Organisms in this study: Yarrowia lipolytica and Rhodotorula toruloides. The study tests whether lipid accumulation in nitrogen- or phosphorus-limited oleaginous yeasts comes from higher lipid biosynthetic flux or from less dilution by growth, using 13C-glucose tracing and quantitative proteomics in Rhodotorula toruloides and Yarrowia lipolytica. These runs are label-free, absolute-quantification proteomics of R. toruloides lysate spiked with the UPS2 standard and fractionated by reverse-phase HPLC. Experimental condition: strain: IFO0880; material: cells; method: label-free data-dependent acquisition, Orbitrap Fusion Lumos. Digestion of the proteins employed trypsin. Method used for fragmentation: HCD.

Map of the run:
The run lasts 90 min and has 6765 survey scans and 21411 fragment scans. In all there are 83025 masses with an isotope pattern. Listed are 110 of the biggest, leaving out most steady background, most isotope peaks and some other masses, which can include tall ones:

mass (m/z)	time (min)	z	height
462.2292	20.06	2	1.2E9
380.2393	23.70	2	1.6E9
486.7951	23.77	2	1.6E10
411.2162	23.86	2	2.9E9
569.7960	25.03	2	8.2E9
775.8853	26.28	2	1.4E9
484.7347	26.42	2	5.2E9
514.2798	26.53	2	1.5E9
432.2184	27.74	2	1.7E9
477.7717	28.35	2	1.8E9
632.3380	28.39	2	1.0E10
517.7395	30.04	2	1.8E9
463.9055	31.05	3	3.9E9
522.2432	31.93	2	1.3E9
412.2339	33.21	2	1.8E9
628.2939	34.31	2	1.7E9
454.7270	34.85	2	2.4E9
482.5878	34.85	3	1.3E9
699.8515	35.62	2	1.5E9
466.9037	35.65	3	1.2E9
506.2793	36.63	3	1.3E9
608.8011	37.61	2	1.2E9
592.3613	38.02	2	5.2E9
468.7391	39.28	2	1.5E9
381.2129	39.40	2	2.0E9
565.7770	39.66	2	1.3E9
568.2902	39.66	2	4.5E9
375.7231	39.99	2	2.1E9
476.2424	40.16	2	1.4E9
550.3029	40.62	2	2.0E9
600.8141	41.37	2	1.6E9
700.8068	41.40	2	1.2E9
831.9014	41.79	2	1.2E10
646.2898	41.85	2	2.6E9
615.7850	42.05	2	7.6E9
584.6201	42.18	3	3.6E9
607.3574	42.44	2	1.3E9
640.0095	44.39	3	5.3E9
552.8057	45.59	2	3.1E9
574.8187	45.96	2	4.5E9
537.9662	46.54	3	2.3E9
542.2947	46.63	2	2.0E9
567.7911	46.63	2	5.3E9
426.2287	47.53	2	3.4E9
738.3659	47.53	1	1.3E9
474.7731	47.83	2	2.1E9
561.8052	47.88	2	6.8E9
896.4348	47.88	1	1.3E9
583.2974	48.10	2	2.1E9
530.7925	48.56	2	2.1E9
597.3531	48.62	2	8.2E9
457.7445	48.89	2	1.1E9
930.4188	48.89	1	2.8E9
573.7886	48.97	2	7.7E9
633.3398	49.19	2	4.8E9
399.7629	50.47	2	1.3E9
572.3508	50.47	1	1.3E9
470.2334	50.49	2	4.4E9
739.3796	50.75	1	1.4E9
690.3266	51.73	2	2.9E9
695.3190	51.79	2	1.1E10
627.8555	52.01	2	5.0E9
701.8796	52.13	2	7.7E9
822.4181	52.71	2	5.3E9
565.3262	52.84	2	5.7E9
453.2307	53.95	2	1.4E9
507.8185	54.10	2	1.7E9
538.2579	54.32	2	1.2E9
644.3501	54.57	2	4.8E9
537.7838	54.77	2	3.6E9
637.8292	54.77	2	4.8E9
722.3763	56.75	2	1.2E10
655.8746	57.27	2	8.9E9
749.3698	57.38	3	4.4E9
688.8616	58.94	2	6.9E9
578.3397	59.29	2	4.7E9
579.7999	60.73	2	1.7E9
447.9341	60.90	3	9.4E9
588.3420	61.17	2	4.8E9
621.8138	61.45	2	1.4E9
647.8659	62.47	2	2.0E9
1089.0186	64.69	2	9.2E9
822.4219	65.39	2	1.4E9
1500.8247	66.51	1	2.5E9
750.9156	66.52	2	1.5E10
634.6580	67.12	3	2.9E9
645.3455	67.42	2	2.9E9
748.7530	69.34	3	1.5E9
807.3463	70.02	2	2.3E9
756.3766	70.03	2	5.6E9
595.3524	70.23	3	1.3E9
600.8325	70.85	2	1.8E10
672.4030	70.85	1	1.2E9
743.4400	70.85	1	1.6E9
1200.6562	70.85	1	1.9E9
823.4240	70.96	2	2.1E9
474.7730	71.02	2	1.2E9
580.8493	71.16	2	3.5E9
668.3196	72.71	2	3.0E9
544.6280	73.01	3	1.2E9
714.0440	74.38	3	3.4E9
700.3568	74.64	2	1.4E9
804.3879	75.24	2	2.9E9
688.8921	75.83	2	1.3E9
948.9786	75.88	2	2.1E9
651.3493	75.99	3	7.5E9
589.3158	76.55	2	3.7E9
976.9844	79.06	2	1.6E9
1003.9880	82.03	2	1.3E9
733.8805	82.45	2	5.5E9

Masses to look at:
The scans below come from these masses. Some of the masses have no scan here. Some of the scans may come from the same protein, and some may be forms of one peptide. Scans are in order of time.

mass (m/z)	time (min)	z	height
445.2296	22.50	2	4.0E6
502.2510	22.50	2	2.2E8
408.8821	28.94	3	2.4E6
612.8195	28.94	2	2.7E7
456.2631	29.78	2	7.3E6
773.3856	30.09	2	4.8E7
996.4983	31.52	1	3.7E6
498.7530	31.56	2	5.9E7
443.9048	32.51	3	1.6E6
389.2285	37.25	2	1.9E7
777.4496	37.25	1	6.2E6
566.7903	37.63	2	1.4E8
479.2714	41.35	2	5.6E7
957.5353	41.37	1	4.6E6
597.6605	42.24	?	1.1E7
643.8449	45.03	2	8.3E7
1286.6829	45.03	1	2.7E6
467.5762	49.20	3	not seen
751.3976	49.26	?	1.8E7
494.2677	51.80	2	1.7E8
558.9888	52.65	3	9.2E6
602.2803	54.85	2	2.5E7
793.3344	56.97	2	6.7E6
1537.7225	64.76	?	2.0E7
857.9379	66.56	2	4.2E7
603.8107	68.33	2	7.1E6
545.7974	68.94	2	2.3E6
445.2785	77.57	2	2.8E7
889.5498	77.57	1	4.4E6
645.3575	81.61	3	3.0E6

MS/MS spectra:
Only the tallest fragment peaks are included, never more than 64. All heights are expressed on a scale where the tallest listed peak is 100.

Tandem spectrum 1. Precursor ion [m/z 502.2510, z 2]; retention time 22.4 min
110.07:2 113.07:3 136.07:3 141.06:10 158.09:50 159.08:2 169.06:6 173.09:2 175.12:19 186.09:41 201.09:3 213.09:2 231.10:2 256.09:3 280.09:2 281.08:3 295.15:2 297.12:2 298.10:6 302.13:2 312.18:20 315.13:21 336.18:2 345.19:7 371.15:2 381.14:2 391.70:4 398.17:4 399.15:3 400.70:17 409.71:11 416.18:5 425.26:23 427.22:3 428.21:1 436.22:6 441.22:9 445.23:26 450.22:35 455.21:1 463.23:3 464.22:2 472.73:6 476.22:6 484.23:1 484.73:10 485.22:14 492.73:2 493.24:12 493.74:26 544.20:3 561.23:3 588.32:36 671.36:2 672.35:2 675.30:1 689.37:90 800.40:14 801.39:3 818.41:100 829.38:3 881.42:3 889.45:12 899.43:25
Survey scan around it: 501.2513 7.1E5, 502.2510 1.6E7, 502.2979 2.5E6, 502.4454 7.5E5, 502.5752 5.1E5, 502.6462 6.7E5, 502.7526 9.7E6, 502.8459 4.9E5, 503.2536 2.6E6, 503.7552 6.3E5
Fragment assignments: 175.12 is y1+ +R, 312.18 is y2+ +H, 425.26 is y3+ +L, 588.32 is y4+ +Y, 689.37 is y5+ +T, 345.19 is y5++, 818.41 is y6+ +E, 409.71 is y6++, 889.45 is y7+ +A, 445.23 is y7++, 186.09 is b2+ +NA, 315.13 is b3+ +E, 416.18 is b4+ +T, 829.38 is b7+ +YLH, 295.15 is y2-NH3+, 671.36 is y5-H2O+, 672.35 is y5-NH3+, 336.18 is y5-H2O++, 800.40 is y6-H2O+, 801.39 is y6-NH3+, 400.70 is y6-H2O++, 436.22 is y7-H2O++, 169.06 is b2-NH3+, 297.12 is b3-H2O+, 298.10 is b3-NH3+, 398.17 is b4-H2O+, 399.15 is b4-NH3+, 561.23 is b5-H2O+, 675.30 is b6-NH3+, 158.09 is a2+, 493.24 is p-H2O++, 493.74 is p-NH3++, 173.09 is internal AE-CO, 201.09 is internal AE, 213.09 is internal ET-H2O, 231.10 is internal ET, 302.13 is internal AET, 110.07 is immonium H, 136.07 is immonium Y
Putative IDs:
1. NAETYLHR, secure

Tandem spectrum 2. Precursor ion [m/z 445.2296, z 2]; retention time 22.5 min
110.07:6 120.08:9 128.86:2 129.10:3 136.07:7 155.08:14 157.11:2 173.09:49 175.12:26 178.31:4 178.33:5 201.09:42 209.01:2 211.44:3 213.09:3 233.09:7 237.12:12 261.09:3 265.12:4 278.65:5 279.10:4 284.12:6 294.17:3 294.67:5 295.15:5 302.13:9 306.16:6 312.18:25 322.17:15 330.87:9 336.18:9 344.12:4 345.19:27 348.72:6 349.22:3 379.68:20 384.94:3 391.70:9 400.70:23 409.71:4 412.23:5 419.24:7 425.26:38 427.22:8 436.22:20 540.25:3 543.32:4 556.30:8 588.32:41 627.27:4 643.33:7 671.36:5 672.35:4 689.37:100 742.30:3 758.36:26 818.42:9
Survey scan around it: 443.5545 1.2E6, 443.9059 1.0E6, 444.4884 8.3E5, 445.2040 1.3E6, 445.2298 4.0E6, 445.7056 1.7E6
Relative to scan 1, the neutral mass is about 114.04 Da lighter. The two peak together, so the shorter may have broken off the longer in the ion source. The peaks in common include that scan's y1+, y2+, y3+, y4+, y5+, y5++, y6+ and y6++. Moved by the same mass: that scan's b3+ to 201.09 (b2+ here), b4+ to 302.13 (b3+ here).
Fragment assignments: 175.12 is y1+ +R, 312.18 is y2+ +H, 425.26 is y3+ +L, 588.32 is y4+ +Y, 294.67 is y4++, 689.37 is y5+ +T, 345.19 is y5++, 818.42 is y6+ +E, 409.71 is y6++, 201.09 is b2+ +AE, 302.13 is b3+ +T, 157.11 is y1-H2O+, 294.17 is y2-H2O+, 295.15 is y2-NH3+, 671.36 is y5-H2O+, 672.35 is y5-NH3+, 336.18 is y5-H2O++, 400.70 is y6-H2O++, 284.12 is b3-H2O+, 173.09 is a2+, 436.22 is p-H2O++, 237.12 is internal TY-CO, 265.12 is internal TY, 110.07 is immonium H, 136.07 is immonium Y
Putative IDs:
1. AETYLHR, secure

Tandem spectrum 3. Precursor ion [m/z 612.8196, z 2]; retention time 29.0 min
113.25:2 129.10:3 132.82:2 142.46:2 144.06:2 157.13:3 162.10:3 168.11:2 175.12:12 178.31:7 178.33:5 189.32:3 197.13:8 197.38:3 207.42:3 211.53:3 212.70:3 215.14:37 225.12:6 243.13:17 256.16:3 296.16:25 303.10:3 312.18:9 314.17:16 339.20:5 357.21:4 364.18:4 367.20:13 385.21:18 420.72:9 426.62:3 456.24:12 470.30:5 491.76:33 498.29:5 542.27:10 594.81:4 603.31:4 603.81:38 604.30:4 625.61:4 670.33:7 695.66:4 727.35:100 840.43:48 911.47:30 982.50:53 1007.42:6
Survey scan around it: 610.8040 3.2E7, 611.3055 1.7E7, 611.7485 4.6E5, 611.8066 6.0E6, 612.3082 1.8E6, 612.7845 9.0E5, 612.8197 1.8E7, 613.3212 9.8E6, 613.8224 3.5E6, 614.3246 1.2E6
Fragment assignments: 175.12 is y1+ +R, 312.18 is y2+ +H, 542.27 is y4+ +TE, 670.33 is y5+ +Q, 727.35 is y6+ +G, 364.18 is y6++, 840.43 is y7+ +L, 420.72 is y7++, 911.47 is y8+ +A, 456.24 is y8++, 982.50 is y9+ +A, 491.76 is y9++, 243.13 is b2+ +EI, 314.17 is b3+ +A, 385.21 is b4+ +A, 498.29 is b5+ +L, 225.12 is b2-H2O+, 296.16 is b3-H2O+, 367.20 is b4-H2O+, 215.14 is a2+, 357.21 is a4+, 470.30 is a5+, 603.81 is p-H2O++
Putative IDs:
1. EIAALGQTEHR, secure

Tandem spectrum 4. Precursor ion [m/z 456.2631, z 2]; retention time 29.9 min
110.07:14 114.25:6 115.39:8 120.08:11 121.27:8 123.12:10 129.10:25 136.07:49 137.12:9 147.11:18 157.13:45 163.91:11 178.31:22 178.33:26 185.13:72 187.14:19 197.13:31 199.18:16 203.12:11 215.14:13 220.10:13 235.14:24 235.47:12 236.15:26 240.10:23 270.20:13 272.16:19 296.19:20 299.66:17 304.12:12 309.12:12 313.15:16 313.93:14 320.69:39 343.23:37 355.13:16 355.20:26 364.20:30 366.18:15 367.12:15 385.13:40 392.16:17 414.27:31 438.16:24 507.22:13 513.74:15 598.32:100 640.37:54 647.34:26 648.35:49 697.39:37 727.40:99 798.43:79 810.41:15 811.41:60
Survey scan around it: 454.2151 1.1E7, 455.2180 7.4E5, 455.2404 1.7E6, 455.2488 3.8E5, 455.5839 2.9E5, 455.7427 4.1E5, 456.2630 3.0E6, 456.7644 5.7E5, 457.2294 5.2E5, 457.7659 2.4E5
Fragment assignments: 147.11 is y1+ +K, 343.23 is y3+ +PV, 414.27 is y4+ +A, 640.37 is y6+ +PE, 320.69 is y6++, 727.40 is y7+ +S, 364.20 is y7++, 798.43 is y8+ +A, 185.13 is b2+ +IA, 272.16 is b3+ +S, 129.10 is y1-H2O+, 355.20 is y7-H2O++, 157.13 is a2+
Putative IDs:
1. IASPEAPVK, probable

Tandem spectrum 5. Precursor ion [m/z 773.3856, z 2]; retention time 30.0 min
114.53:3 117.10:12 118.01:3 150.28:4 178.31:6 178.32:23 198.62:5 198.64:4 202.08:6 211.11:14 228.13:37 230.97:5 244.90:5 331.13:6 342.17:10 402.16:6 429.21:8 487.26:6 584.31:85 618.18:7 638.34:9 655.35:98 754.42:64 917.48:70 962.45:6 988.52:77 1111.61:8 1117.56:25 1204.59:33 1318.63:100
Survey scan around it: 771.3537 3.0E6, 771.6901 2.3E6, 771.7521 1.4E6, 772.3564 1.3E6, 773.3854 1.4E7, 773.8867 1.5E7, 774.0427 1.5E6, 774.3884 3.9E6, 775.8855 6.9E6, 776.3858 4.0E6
Fragment assignments: 487.26 is y4+, 584.31 is y5+ +P, 655.35 is y6+ +A, 754.42 is y7+ +V, 917.48 is y8+ +Y, 988.52 is y9+ +A, 1117.56 is y10+ +E, 1204.59 is y11+ +S, 1318.63 is y12+ +N, 228.13 is b2+ +VQ, 342.17 is b3+ +N, 429.21 is b4+ +S, 962.45 is b9+, 211.11 is b2-NH3+, 202.08 is internal NS, 402.16 is internal NSEA
Putative IDs:
1. VQNSEAYVAPSPQR, secure

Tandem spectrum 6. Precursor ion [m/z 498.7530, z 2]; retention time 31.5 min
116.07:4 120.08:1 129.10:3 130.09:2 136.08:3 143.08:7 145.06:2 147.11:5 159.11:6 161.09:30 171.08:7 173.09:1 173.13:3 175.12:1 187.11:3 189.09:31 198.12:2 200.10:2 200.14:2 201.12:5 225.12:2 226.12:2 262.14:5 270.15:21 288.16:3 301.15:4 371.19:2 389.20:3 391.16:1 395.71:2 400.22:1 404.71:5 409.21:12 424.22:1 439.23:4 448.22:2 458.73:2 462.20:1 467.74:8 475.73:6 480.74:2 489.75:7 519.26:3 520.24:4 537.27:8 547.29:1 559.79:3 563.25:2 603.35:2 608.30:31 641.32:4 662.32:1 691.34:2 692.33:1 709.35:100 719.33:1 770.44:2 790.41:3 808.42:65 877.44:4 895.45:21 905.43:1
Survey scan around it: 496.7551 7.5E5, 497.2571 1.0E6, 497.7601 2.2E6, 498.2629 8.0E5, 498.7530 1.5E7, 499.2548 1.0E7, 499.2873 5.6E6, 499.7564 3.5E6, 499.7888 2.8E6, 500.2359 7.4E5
Fragment assignments: 147.11 is y1+ +K, 262.14 is y2+ +D, 409.21 is y3+ +F, 537.27 is y4+ +Q, 608.30 is y5+ +A, 709.35 is y6+ +T, 808.42 is y7+ +V, 404.71 is y7++, 895.45 is y8+ +S, 189.09 is b2+ +TS, 288.16 is b3+ +V, 389.20 is b4+ +T, 129.10 is y1-H2O+, 130.09 is y1-NH3+, 519.26 is y4-H2O+, 520.24 is y4-NH3+, 691.34 is y6-H2O+, 692.33 is y6-NH3+, 790.41 is y7-H2O+, 395.71 is y7-H2O++, 877.44 is y8-H2O+, 439.23 is y8-H2O++, 171.08 is b2-H2O+, 270.15 is b3-H2O+, 371.19 is b4-H2O+, 161.09 is a2+, 489.75 is p-H2O++, 159.11 is internal SV-CO, 173.09 is internal TA, 173.13 is internal VT-CO, 187.11 is internal SV, 200.10 is internal AQ, 201.12 is internal VT, 301.15 is internal TAQ, 391.16 is internal QFD, 400.22 is internal VTAQ, 448.22 is internal TAQF, 462.20 is internal AQFD, 120.08 is immonium F
Putative IDs:
1. TSVTAQFDK, secure

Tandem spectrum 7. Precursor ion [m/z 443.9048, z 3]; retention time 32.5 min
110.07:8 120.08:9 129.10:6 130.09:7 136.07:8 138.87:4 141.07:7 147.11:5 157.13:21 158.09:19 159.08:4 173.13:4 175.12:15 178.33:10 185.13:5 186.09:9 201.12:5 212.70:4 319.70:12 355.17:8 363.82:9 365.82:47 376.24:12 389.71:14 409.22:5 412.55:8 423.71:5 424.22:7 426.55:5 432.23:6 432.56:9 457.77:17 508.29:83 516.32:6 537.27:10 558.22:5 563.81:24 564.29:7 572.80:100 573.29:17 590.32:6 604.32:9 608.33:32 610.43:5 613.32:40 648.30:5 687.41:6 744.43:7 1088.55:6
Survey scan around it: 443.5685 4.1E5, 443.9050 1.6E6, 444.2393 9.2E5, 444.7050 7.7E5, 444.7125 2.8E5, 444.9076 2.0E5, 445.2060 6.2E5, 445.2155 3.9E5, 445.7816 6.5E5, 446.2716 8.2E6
Relative to scan 1, the neutral mass is about 326.21 Da heavier. The peaks in common include that scan's b2+ and y1+. Moved by the same mass, divided by the ion's charge: that scan's y5++ to 508.29 (y8++ here), y7++ to 608.33 (y10++ here).
Fragment assignments: 175.12 is y1+ +R, 319.70 is y5++, 376.24 is y6++ +L, 457.77 is y7++ +Y, 508.29 is y8++ +T, 608.33 is y10++ +AE, 186.09 is b2+ +NA, 563.81 is y9-H2O++, 564.29 is y9-NH3++, 158.09 is a2+, 110.07 is immonium H, 136.07 is immonium Y
Putative IDs:
1. NAETYLHRIGR, secure

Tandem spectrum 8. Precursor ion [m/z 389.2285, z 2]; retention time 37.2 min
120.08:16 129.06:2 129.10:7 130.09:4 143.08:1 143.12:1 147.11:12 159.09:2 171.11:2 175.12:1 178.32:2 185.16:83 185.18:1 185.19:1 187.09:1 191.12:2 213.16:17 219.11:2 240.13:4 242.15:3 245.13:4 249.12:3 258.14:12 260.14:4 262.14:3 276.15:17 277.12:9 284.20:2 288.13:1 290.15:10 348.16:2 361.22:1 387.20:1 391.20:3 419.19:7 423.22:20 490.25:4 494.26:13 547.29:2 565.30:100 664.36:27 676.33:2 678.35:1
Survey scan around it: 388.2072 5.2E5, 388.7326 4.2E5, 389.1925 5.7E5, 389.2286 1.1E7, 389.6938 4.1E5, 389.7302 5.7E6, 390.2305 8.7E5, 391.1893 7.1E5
Fragment assignments: 147.11 is y1+ +K, 276.15 is y2+ +E, 423.22 is y3+ +F, 494.26 is y4+ +A, 565.30 is y5+ +A, 664.36 is y6+ +V, 213.16 is b2+ +LV, 284.20 is b3+ +A, 129.10 is y1-H2O+, 130.09 is y1-NH3+, 258.14 is y2-H2O+, 547.29 is y5-H2O+, 185.16 is a2+, 143.08 is internal AA, 143.12 is internal VA-CO, 171.11 is internal VA, 191.12 is internal AF-CO, 219.11 is internal AF, 242.15 is internal VAA, 249.12 is internal FE-CO, 277.12 is internal FE, 290.15 is internal AAF, 348.16 is internal AFE, 419.19 is internal AAFE, 120.08 is immonium F
Putative IDs:
1. LVAAFEK, probable

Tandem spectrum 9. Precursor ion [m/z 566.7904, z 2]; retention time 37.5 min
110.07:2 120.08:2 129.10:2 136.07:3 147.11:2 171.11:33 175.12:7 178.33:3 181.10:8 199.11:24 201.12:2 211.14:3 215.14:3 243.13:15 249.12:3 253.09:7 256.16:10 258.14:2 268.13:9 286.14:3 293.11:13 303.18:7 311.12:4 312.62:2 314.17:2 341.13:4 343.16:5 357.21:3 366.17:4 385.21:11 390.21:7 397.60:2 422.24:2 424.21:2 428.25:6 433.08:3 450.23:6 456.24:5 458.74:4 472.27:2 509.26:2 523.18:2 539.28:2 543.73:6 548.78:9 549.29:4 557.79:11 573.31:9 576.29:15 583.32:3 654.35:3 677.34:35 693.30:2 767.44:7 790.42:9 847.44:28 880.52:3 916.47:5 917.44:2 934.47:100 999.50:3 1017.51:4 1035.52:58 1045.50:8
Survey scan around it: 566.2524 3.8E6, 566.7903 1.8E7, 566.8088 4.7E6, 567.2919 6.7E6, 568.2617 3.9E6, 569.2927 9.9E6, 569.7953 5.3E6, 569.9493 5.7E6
Fragment assignments: 175.12 is y1+ +R, 303.18 is y2+ +Q, 390.21 is y3+ +S, 576.29 is y4+ +W, 677.34 is y5+ +T, 790.42 is y6+ +L, 847.44 is y7+ +G, 934.47 is y8+ +S, 1035.52 is y9+ +T, 199.11 is b2+ +PT, 286.14 is b3+ +S, 343.16 is b4+ +G, 456.24 is b5+ +L, 916.47 is y8-H2O+, 917.44 is y8-NH3+, 458.74 is y8-H2O++, 1017.51 is y9-H2O+, 509.26 is y9-H2O++, 181.10 is b2-H2O+, 268.13 is b3-H2O+, 539.28 is b6-H2O+, 171.11 is a2+, 258.14 is a3+, 428.25 is a5+, 557.79 is p-H2O++, 215.14 is internal LT
Putative IDs:
1. PTSGLTWSQR, secure

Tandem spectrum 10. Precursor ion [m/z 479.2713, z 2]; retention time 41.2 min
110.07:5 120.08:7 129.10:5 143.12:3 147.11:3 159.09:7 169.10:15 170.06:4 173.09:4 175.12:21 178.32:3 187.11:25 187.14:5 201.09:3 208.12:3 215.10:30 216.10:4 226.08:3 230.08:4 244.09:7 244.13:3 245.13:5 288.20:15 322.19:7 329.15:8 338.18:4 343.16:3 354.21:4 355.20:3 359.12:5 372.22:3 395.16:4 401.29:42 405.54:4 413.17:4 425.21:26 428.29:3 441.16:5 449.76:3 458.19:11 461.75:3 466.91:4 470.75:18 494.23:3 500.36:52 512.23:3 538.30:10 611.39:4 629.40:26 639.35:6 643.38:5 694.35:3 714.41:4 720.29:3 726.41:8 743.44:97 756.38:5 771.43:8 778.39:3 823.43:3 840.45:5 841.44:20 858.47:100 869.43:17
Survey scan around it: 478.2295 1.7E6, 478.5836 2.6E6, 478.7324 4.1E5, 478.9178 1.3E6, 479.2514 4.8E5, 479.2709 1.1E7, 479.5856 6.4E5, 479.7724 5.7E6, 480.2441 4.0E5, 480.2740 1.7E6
Fragment assignments: 175.12 is y1+ +R, 288.20 is y2+ +L, 401.29 is y3+ +L, 500.36 is y4+ +V, 629.40 is y5+ +E, 743.44 is y6+ +N, 372.22 is y6++, 858.47 is y7+ +D, 215.10 is b2+ +VD, 329.15 is b3+ +N, 458.19 is b4+ +E, 611.39 is y5-H2O+, 726.41 is y6-NH3+, 840.45 is y7-H2O+, 841.44 is y7-NH3+, 441.16 is b4-NH3+, 187.11 is a2+, 216.10 is internal NE-CO, 226.08 is internal NE-H2O, 230.08 is internal DN, 244.09 is internal NE, 343.16 is internal NEV, 359.12 is internal DNE
Putative IDs:
1. VDNEVLLR, secure
Looks chimeric with: IAHLSDGTTISYR, 3+, precursor 478.58. Ions: 322.19 is b3+, 338.18 is y2+, 425.21 is y3+, 538.30 is y4+, 639.35 is y5+, 694.35 is b7+

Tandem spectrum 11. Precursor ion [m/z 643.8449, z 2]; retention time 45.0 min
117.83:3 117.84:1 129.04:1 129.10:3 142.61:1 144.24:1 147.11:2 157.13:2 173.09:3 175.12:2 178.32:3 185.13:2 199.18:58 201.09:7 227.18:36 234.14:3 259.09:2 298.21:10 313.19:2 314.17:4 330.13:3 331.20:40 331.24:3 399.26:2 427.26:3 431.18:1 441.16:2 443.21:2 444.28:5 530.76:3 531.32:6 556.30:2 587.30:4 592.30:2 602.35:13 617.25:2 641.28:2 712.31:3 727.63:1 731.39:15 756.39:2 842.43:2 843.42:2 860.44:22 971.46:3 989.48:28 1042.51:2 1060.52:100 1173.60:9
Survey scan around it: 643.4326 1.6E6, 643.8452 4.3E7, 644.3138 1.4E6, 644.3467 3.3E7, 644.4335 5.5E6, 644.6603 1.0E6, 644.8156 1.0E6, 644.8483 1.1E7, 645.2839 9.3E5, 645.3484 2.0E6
Fragment assignments: 147.11 is y1+ +K, 234.14 is y2+ +S, 331.20 is y3+ +P, 444.28 is y4+ +L, 531.32 is y5+ +S, 602.35 is y6+ +A, 731.39 is y7+ +E, 860.44 is y8+ +E, 989.48 is y9+ +E, 1060.52 is y10+ +A, 530.76 is y10++, 1173.60 is y11+ +L, 587.30 is y11++, 227.18 is b2+ +LL, 298.21 is b3+ +A, 427.26 is b4+ +E, 556.30 is b5+ +E, 756.39 is b7+ +EA, 129.10 is y1-H2O+, 313.19 is y3-H2O+, 314.17 is y3-NH3+, 842.43 is y8-H2O+, 971.46 is y9-H2O+, 1042.51 is y10-H2O+, 199.18 is a2+, 399.26 is a4+, 157.13 is internal LA-CO, 173.09 is internal AE-CO, 185.13 is internal LA, 201.09 is internal AE, 259.09 is internal EE, 330.13 is internal AEE, 443.21 is internal LAEE
Putative IDs:
1. LLAEEEASLPSK, secure

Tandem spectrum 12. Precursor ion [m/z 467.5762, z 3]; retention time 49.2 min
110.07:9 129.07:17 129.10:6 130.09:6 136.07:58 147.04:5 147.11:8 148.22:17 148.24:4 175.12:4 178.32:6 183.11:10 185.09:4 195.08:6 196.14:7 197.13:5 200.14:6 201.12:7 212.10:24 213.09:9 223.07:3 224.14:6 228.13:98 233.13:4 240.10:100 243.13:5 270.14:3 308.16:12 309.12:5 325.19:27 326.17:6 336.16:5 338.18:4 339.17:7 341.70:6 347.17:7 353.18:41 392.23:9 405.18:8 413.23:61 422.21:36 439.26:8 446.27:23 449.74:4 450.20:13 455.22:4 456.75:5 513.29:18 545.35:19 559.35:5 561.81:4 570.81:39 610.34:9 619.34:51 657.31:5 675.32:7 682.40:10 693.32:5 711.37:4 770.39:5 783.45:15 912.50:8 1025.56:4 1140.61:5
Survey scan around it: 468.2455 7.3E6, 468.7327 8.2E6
Fragment assignments: 175.12 is y1+ +R, 446.27 is y4+ +SAL, 545.35 is y5+ +V, 682.40 is y6+ +H, 341.70 is y6++, 783.45 is y7+ +T, 392.23 is y7++, 912.50 is y8+ +E, 456.75 is y8++, 1025.56 is y9+ +L, 513.29 is y9++, 1140.61 is y10+ +D, 570.81 is y10++, 619.34 is y11++ +P, 413.23 is y11+++, 561.81 is y10-H2O++, 610.34 is y11-H2O++, 233.13 is a2+, 338.18 is internal THV, 455.22 is internal PDLE, 693.32 is internal PDLETH, 110.07 is immonium H, 136.07 is immonium Y
Putative IDs:
1. YPDLETHVSALR, secure

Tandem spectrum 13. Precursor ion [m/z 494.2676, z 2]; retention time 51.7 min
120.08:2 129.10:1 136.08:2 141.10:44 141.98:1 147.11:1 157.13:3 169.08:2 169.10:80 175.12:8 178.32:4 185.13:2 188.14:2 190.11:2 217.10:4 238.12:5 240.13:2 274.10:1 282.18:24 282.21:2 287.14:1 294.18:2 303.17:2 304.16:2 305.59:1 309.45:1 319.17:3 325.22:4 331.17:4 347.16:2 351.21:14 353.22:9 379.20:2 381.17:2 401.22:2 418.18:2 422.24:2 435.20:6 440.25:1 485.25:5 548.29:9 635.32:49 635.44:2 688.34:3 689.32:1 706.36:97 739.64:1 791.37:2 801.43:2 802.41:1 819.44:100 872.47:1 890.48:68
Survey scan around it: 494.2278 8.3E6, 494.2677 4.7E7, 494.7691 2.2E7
Fragment assignments: 175.12 is y1+ +R, 304.16 is y2+ +E, 435.20 is y3+ +M, 548.29 is y4+ +L, 635.32 is y5+ +S, 706.36 is y6+ +A, 819.44 is y7+ +I, 890.48 is y8+ +A, 169.10 is b2+ +PA, 282.18 is b3+ +I, 353.22 is b4+ +A, 440.25 is b5+ +S, 287.14 is y2-NH3+, 418.18 is y3-NH3+, 688.34 is y6-H2O+, 801.43 is y7-H2O+, 802.41 is y7-NH3+, 401.22 is y7-H2O++, 872.47 is y8-H2O+, 422.24 is b5-H2O+, 141.10 is a2+, 325.22 is a4+, 157.13 is internal AI-CO, 185.13 is internal AI
Putative IDs:
1. PAIASLMER, secure

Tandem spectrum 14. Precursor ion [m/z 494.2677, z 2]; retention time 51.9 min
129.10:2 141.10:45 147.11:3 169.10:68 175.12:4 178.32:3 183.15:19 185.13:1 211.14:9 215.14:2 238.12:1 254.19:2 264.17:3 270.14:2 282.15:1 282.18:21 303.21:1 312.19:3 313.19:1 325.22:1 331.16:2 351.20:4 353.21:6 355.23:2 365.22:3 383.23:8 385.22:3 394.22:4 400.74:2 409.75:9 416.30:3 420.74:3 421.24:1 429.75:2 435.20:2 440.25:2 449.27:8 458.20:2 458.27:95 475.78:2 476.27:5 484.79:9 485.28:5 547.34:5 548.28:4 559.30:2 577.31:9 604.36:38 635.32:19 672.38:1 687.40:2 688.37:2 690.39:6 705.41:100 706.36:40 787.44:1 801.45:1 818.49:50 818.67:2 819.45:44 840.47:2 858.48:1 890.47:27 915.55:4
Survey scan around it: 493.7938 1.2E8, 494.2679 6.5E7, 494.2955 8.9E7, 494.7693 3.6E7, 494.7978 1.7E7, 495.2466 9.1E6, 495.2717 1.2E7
Same precursor as scan 13 and at about the same time. Shared peaks include scan 13's b5+, y1+, y3+, y4+, y5+, y6+, y7+ and y8+.
Fragment assignments: 175.12 is y1+ +R, 435.20 is y3+ +ME, 548.28 is y4+ +L, 635.32 is y5+ +S, 706.36 is y6+ +A, 819.45 is y7+ +I, 890.47 is y8+ +A, 169.10 is b2+ +PA, 282.18 is b3+ +I, 440.25 is b5+ +AS, 264.17 is b3-H2O+, 141.10 is a2+, 254.19 is a3+
Putative IDs:
1. PAIASLMER, secure

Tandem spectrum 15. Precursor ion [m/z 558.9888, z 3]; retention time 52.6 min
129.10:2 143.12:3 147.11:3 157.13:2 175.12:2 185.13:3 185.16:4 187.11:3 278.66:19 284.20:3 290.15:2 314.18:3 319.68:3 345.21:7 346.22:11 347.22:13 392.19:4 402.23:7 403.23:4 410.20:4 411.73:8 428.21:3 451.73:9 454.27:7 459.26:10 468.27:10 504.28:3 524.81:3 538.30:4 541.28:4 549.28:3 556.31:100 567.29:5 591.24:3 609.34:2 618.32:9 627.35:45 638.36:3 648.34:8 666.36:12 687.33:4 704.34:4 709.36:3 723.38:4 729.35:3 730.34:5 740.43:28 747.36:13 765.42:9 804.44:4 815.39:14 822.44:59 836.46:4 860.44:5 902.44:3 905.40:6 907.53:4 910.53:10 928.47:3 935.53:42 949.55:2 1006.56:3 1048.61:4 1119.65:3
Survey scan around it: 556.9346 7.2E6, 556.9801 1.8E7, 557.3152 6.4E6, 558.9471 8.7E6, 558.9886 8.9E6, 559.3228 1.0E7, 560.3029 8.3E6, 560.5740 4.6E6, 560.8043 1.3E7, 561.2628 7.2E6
Fragment assignments: -
Putative IDs: unidentified

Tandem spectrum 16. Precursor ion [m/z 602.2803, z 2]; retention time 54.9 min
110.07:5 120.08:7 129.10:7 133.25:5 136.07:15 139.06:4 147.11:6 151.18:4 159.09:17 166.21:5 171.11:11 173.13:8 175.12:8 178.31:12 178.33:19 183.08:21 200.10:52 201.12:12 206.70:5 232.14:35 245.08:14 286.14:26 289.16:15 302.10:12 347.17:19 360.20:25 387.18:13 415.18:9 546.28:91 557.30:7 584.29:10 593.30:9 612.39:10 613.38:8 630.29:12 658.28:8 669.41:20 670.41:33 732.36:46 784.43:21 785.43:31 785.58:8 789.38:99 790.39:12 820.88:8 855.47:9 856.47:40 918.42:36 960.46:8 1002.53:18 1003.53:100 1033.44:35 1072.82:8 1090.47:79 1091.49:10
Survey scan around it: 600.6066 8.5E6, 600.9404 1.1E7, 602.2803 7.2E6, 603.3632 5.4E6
Fragment assignments: 175.12 is y1+ +R, 232.14 is y2+ +G, 360.20 is y3+ +Q, 546.28 is y4+ +W, 732.36 is y5+ +W, 789.38 is y6+ +G, 918.42 is y7+ +E, 1033.44 is y8+ +D, 1090.47 is y9+ +G, 171.11 is b2+ +LG, 286.14 is b3+ +D, 415.18 is b4+ +E, 658.28 is b6+ +GW, 387.18 is a4+, 630.29 is a6+, 245.08 is internal DE, 302.10 is internal GDE, 159.09 is immonium W
Putative IDs:
1. LGDEGWWQGR, secure

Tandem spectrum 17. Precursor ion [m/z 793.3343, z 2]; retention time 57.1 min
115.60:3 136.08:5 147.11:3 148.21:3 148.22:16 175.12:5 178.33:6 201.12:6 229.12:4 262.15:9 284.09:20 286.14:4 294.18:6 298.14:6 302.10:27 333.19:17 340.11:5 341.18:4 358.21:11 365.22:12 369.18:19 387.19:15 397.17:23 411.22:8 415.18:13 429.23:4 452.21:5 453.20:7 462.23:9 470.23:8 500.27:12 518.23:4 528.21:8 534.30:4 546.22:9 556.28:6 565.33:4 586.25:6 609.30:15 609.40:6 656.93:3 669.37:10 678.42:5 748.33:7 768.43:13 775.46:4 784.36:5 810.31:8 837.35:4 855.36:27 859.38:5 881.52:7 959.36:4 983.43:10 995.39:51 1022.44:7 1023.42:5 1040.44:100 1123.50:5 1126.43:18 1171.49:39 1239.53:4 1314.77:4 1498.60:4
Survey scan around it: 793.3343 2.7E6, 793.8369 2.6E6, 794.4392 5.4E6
Fragment assignments: 175.12 is y1+ +R, 262.15 is y2+ +S, 333.19 is y3+ +A, 462.23 is y4+ +E, 609.30 is y5+ +F, 837.35 is y6+ +C(nem), 302.10 is b3+ +EGD, 415.18 is b4+ +L, 284.09 is b3-H2O+, 397.17 is b4-H2O+, 387.19 is a4+, 286.14 is internal GDL
Putative IDs:
1. EGDLM(ox)GQC(nem)FEASR picked at isotope +2, probable

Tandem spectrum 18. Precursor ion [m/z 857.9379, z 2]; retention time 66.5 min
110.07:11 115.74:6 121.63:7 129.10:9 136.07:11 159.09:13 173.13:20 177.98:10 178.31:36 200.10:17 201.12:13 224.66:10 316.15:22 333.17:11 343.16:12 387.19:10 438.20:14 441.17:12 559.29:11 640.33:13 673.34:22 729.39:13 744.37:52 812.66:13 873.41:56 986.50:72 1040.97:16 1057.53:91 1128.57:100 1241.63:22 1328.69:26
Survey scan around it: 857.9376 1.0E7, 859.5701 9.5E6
Fragment assignments: 559.29 is y5+, 673.34 is y6+ +N, 744.37 is y7+ +A, 873.41 is y8+ +E, 986.50 is y9+ +L, 1057.53 is y10+ +A, 1128.57 is y11+ +A, 1328.69 is y13+ +SL, 201.12 is b2+ +SL, 316.15 is b3+ +D, 387.19 is b4+ +A, 640.33 is b7-H2O+, 173.13 is a2+, 200.10 is internal AQ
Putative IDs:
1. SLDASLAALEANANAQR, secure

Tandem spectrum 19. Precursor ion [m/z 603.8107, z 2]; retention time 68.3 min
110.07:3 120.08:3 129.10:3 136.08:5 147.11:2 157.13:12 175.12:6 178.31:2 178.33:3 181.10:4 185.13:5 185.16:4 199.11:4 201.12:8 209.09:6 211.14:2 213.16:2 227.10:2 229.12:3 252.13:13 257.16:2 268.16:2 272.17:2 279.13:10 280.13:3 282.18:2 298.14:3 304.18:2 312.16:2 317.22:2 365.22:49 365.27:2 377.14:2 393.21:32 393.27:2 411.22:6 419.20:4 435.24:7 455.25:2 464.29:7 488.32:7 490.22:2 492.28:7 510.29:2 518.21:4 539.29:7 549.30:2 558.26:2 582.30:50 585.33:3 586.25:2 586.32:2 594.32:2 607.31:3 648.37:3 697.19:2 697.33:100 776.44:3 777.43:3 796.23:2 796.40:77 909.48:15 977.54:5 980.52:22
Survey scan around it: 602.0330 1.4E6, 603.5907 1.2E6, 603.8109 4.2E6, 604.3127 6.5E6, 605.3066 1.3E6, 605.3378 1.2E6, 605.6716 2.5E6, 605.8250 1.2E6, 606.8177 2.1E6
Fragment assignments: 279.13 is y2+ +PY, 435.24 is y3+ +R, 582.30 is y4+ +F, 697.33 is y5+ +D, 796.40 is y6+ +V, 909.48 is y7+ +L, 455.25 is y7++, 980.52 is y8+ +A, 539.29 is y9++ +P, 227.10 is b2+ +EP, 298.14 is b3+ +A, 411.22 is b4+ +L, 510.29 is b5+ +V, 209.09 is b2-H2O+, 280.13 is b3-H2O+, 393.21 is b4-H2O+, 492.28 is b5-H2O+, 607.31 is b6-H2O+, 199.11 is a2+, 157.13 is internal AL-CO, 185.13 is internal AL, 185.16 is internal LV-CO, 213.16 is internal LV, 282.18 is internal PAL, 304.18 is internal FR, 419.20 is internal DFR, 120.08 is immonium F, 136.08 is immonium Y
Putative IDs:
1. EPALVDFRPY, secure

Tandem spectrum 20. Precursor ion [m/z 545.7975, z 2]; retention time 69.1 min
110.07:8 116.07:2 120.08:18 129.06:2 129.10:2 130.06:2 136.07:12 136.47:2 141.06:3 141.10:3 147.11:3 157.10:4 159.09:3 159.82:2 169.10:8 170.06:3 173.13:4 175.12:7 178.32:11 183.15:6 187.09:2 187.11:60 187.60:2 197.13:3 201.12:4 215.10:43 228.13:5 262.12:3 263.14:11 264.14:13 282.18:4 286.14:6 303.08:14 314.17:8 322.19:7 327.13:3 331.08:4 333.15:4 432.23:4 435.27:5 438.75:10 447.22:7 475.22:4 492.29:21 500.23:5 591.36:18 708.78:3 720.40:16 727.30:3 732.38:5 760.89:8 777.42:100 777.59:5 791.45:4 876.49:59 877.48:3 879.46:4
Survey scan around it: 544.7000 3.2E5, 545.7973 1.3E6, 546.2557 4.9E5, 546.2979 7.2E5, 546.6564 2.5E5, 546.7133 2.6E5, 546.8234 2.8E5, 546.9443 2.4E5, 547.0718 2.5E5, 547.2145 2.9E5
Fragment assignments: 175.12 is y1+ +R, 322.19 is y2+ +F, 435.27 is y3+ +L, 492.29 is y4+ +G, 591.36 is y5+ +V, 720.40 is y6+ +E, 777.42 is y7+ +G, 876.49 is y8+ +V, 438.75 is y8++, 215.10 is b2+ +DV, 314.17 is b3+ +V, 500.23 is b5+ +GE, 187.11 is a2+, 129.10 is internal VG-CO, 157.10 is internal VG, 286.14 is internal VGE, 120.08 is immonium F
Putative IDs:
1. DVVGEVGLFR, secure

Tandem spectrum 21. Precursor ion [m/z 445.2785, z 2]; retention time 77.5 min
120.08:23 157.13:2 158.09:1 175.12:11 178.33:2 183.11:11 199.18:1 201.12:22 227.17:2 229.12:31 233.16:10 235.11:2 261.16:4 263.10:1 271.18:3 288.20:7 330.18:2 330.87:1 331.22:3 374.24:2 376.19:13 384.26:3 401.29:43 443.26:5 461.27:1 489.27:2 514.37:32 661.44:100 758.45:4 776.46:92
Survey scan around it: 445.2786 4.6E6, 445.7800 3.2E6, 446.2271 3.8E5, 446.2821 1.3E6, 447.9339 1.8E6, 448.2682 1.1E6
Fragment assignments: 175.12 is y1+ +R, 288.20 is y2+ +L, 401.29 is y3+ +I, 514.37 is y4+ +I, 661.44 is y5+ +F, 331.22 is y5++, 776.46 is y6+ +D, 229.12 is b2+ +ID, 376.19 is b3+ +F, 489.27 is b4+ +I, 158.09 is y1-NH3+, 271.18 is y2-NH3+, 384.26 is y3-NH3+, 758.45 is y6-H2O+, 201.12 is a2+, 461.27 is a4+, 199.18 is internal II-CO, 227.17 is internal II, 233.16 is internal FI-CO, 235.11 is internal DF-CO, 261.16 is internal FI, 263.10 is internal DF, 374.24 is internal FII, 120.08 is immonium F
Putative IDs:
1. IDFIILR, secure

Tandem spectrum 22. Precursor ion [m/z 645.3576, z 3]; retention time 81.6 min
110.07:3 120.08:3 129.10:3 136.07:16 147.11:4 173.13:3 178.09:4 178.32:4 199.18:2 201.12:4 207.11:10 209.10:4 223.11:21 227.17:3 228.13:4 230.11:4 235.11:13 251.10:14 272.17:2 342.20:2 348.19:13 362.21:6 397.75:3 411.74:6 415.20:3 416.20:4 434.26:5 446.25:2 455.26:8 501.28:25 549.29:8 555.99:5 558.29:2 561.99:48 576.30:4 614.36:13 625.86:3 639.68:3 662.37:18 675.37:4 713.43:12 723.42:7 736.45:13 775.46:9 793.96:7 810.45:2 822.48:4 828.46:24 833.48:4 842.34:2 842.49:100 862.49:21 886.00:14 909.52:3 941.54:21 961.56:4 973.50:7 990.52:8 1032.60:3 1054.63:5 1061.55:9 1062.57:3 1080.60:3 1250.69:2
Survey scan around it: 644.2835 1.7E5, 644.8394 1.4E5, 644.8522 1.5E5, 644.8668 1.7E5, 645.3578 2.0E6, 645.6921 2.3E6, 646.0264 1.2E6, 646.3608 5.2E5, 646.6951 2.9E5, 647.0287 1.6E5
Fragment assignments: 147.11 is y1+ +K, 434.26 is y4+ +STV, 549.29 is y5+ +D, 662.37 is y6+ +L, 775.46 is y7+ +L, 862.49 is y8+ +S, 961.56 is y9+ +V, 1032.60 is y10+ +A, 736.45 is y14++, 793.96 is y15++ +D, 842.49 is y16++ +P, 561.99 is y16+++, 886.00 is y17++ +S, 251.10 is b2+ +YS, 973.50 is b9+, 129.10 is y1-H2O+, 833.48 is y16-H2O++, 223.11 is a2+, 639.68 is p-NH3+++, 173.13 is internal SL-CO, 199.18 is internal LL-CO, 201.12 is internal SL, 227.17 is internal LL, 342.20 is internal LLD, 136.07 is immonium Y
Putative IDs:
1. YSPDGRLLAVSLLDSTVK, secure

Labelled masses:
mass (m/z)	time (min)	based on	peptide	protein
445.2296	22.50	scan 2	AETYLHR	RNA helicase (A0A0K3CR90)
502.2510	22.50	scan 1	NAETYLHR	RNA helicase (A0A0K3CR90)
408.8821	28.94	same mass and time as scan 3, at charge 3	EIAALGQTEHR	Transcription factor hoxa13 (A0A2T0AHZ7)
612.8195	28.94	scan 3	EIAALGQTEHR	Transcription factor hoxa13 (A0A2T0AHZ7)
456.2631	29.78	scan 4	IASPEAPVK	Proteophosphoglycan ppg4 (A0A0K3CG42)
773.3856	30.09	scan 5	VQNSEAYVAPSPQR	Proteophosphoglycan ppg4 (A0A0K3CG42)
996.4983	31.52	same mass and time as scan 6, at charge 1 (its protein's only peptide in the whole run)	TSVTAQFDK	BY PROTMAP: gi|647395232|emb|CDR36495.1| RHTO0S02e02938g1_1 [Rhodosporidium toruloides] (A0A0K3CVV4) (rests on one peptide)
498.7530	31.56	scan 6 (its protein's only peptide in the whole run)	TSVTAQFDK	BY PROTMAP: gi|647395232|emb|CDR36495.1| RHTO0S02e02938g1_1 [Rhodosporidium toruloides] (A0A0K3CVV4) (rests on one peptide)
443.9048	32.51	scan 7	NAETYLHRIGR	RNA helicase (A0A0K3CR90)
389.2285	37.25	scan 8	LVAAFEK	Transcription factor hoxa13 (A0A2T0AHZ7)
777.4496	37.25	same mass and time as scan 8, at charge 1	LVAAFEK	Transcription factor hoxa13 (A0A2T0AHZ7)
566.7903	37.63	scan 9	PTSGLTWSQR	FGENESH: predicted gene_2.196 protein (A0A0K3CDA8)
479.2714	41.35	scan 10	VDNEVLLR	BY PROTMAP: gi|342319659|gb|EGU11606.1| WD-repeat-containing protein [Rhodotorula glutinis ATCC 204091] (A0A0K3CJV1)
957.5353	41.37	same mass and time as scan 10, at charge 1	VDNEVLLR	BY PROTMAP: gi|342319659|gb|EGU11606.1| WD-repeat-containing protein [Rhodotorula glutinis ATCC 204091] (A0A0K3CJV1)
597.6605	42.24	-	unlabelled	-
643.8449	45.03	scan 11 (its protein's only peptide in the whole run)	LLAEEEASLPSK	DUF1014-domain-containing protein (A0A2T0AEY3) (rests on one peptide)
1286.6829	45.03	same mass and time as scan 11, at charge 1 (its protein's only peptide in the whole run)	LLAEEEASLPSK	DUF1014-domain-containing protein (A0A2T0AEY3) (rests on one peptide)
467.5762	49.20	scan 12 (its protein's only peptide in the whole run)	YPDLETHVSALR	RHTO0S06e00342g1_1 (A0A061AUG7) (rests on one peptide)
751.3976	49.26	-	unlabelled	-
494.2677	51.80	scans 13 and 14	PAIASLMER	BY PROTMAP: gi|342319659|gb|EGU11606.1| WD-repeat-containing protein [Rhodotorula glutinis ATCC 204091] (A0A0K3CJV1)
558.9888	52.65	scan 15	unlabelled	-
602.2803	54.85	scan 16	LGDEGWWQGR	FGENESH: predicted gene_2.196 protein (A0A0K3CDA8)
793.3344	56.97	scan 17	EGDLM(ox)GQC(nem)FEASR picked at isotope +2	BY PROTMAP: gi|342319659|gb|EGU11606.1| WD-repeat-containing protein [Rhodotorula glutinis ATCC 204091] (A0A0K3CJV1)
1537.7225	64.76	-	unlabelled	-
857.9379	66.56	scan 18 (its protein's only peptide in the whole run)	SLDASLAALEANANAQR	Arf GTPase activating protein (A0A2T0AG95) (rests on one peptide)
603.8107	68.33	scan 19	EPALVDFRPY	Transcription factor hoxa13 (A0A2T0AHZ7)
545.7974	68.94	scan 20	DVVGEVGLFR	BY PROTMAP: gi|342319659|gb|EGU11606.1| WD-repeat-containing protein [Rhodotorula glutinis ATCC 204091] (A0A0K3CJV1)
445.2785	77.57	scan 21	IDFIILR	Proteophosphoglycan ppg4 (A0A0K3CG42)
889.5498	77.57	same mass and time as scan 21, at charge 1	IDFIILR	Proteophosphoglycan ppg4 (A0A0K3CG42)
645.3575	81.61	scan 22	YSPDGRLLAVSLLDSTVK	BY PROTMAP: gi|342319659|gb|EGU11606.1| WD-repeat-containing protein [Rhodotorula glutinis ATCC 204091] (A0A0K3CJV1)

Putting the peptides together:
- Scans 1, 2 and 7: 3 peptides of RNA helicase (FGENESH: predicted gene_18.30, A0A0K3CR90). These scans cover residues 359-369 of its 557 residues.
- Scans 3, 8 and 19: 3 peptides of Transcription factor hoxa13 (AAT19DRAFT_8668, A0A2T0AHZ7). These scans cover residues 454-464, 622-631 and 644-650 of its 1104 residues.
- Scans 4, 5 and 21: 3 peptides of Proteophosphoglycan ppg4 (FGENESH: predicted gene_3.478, A0A0K3CG42). These scans cover residues 280-288, 853-866 and 987-993 of its 1806 residues.
- Scans 9 and 16: 2 peptides of FGENESH: predicted gene_2.196 protein (FGENESH: predicted gene_2.196, A0A0K3CDA8). These scans cover residues 339-348 and 656-665 of its 1656 residues.
- Scans 10, 13, 14, 17, 20 and 22: 5 peptides of BY PROTMAP: gi|342319659|gb|EGU11606.1| WD-repeat-containing protein [Rhodotorula glutinis ATCC 204091] (FGENESH: predicted gene_6.259, A0A0K3CJV1). These scans cover residues 127-136, 247-254, 604-621, 1307-1319 and 1416-1424 of its 2125 residues.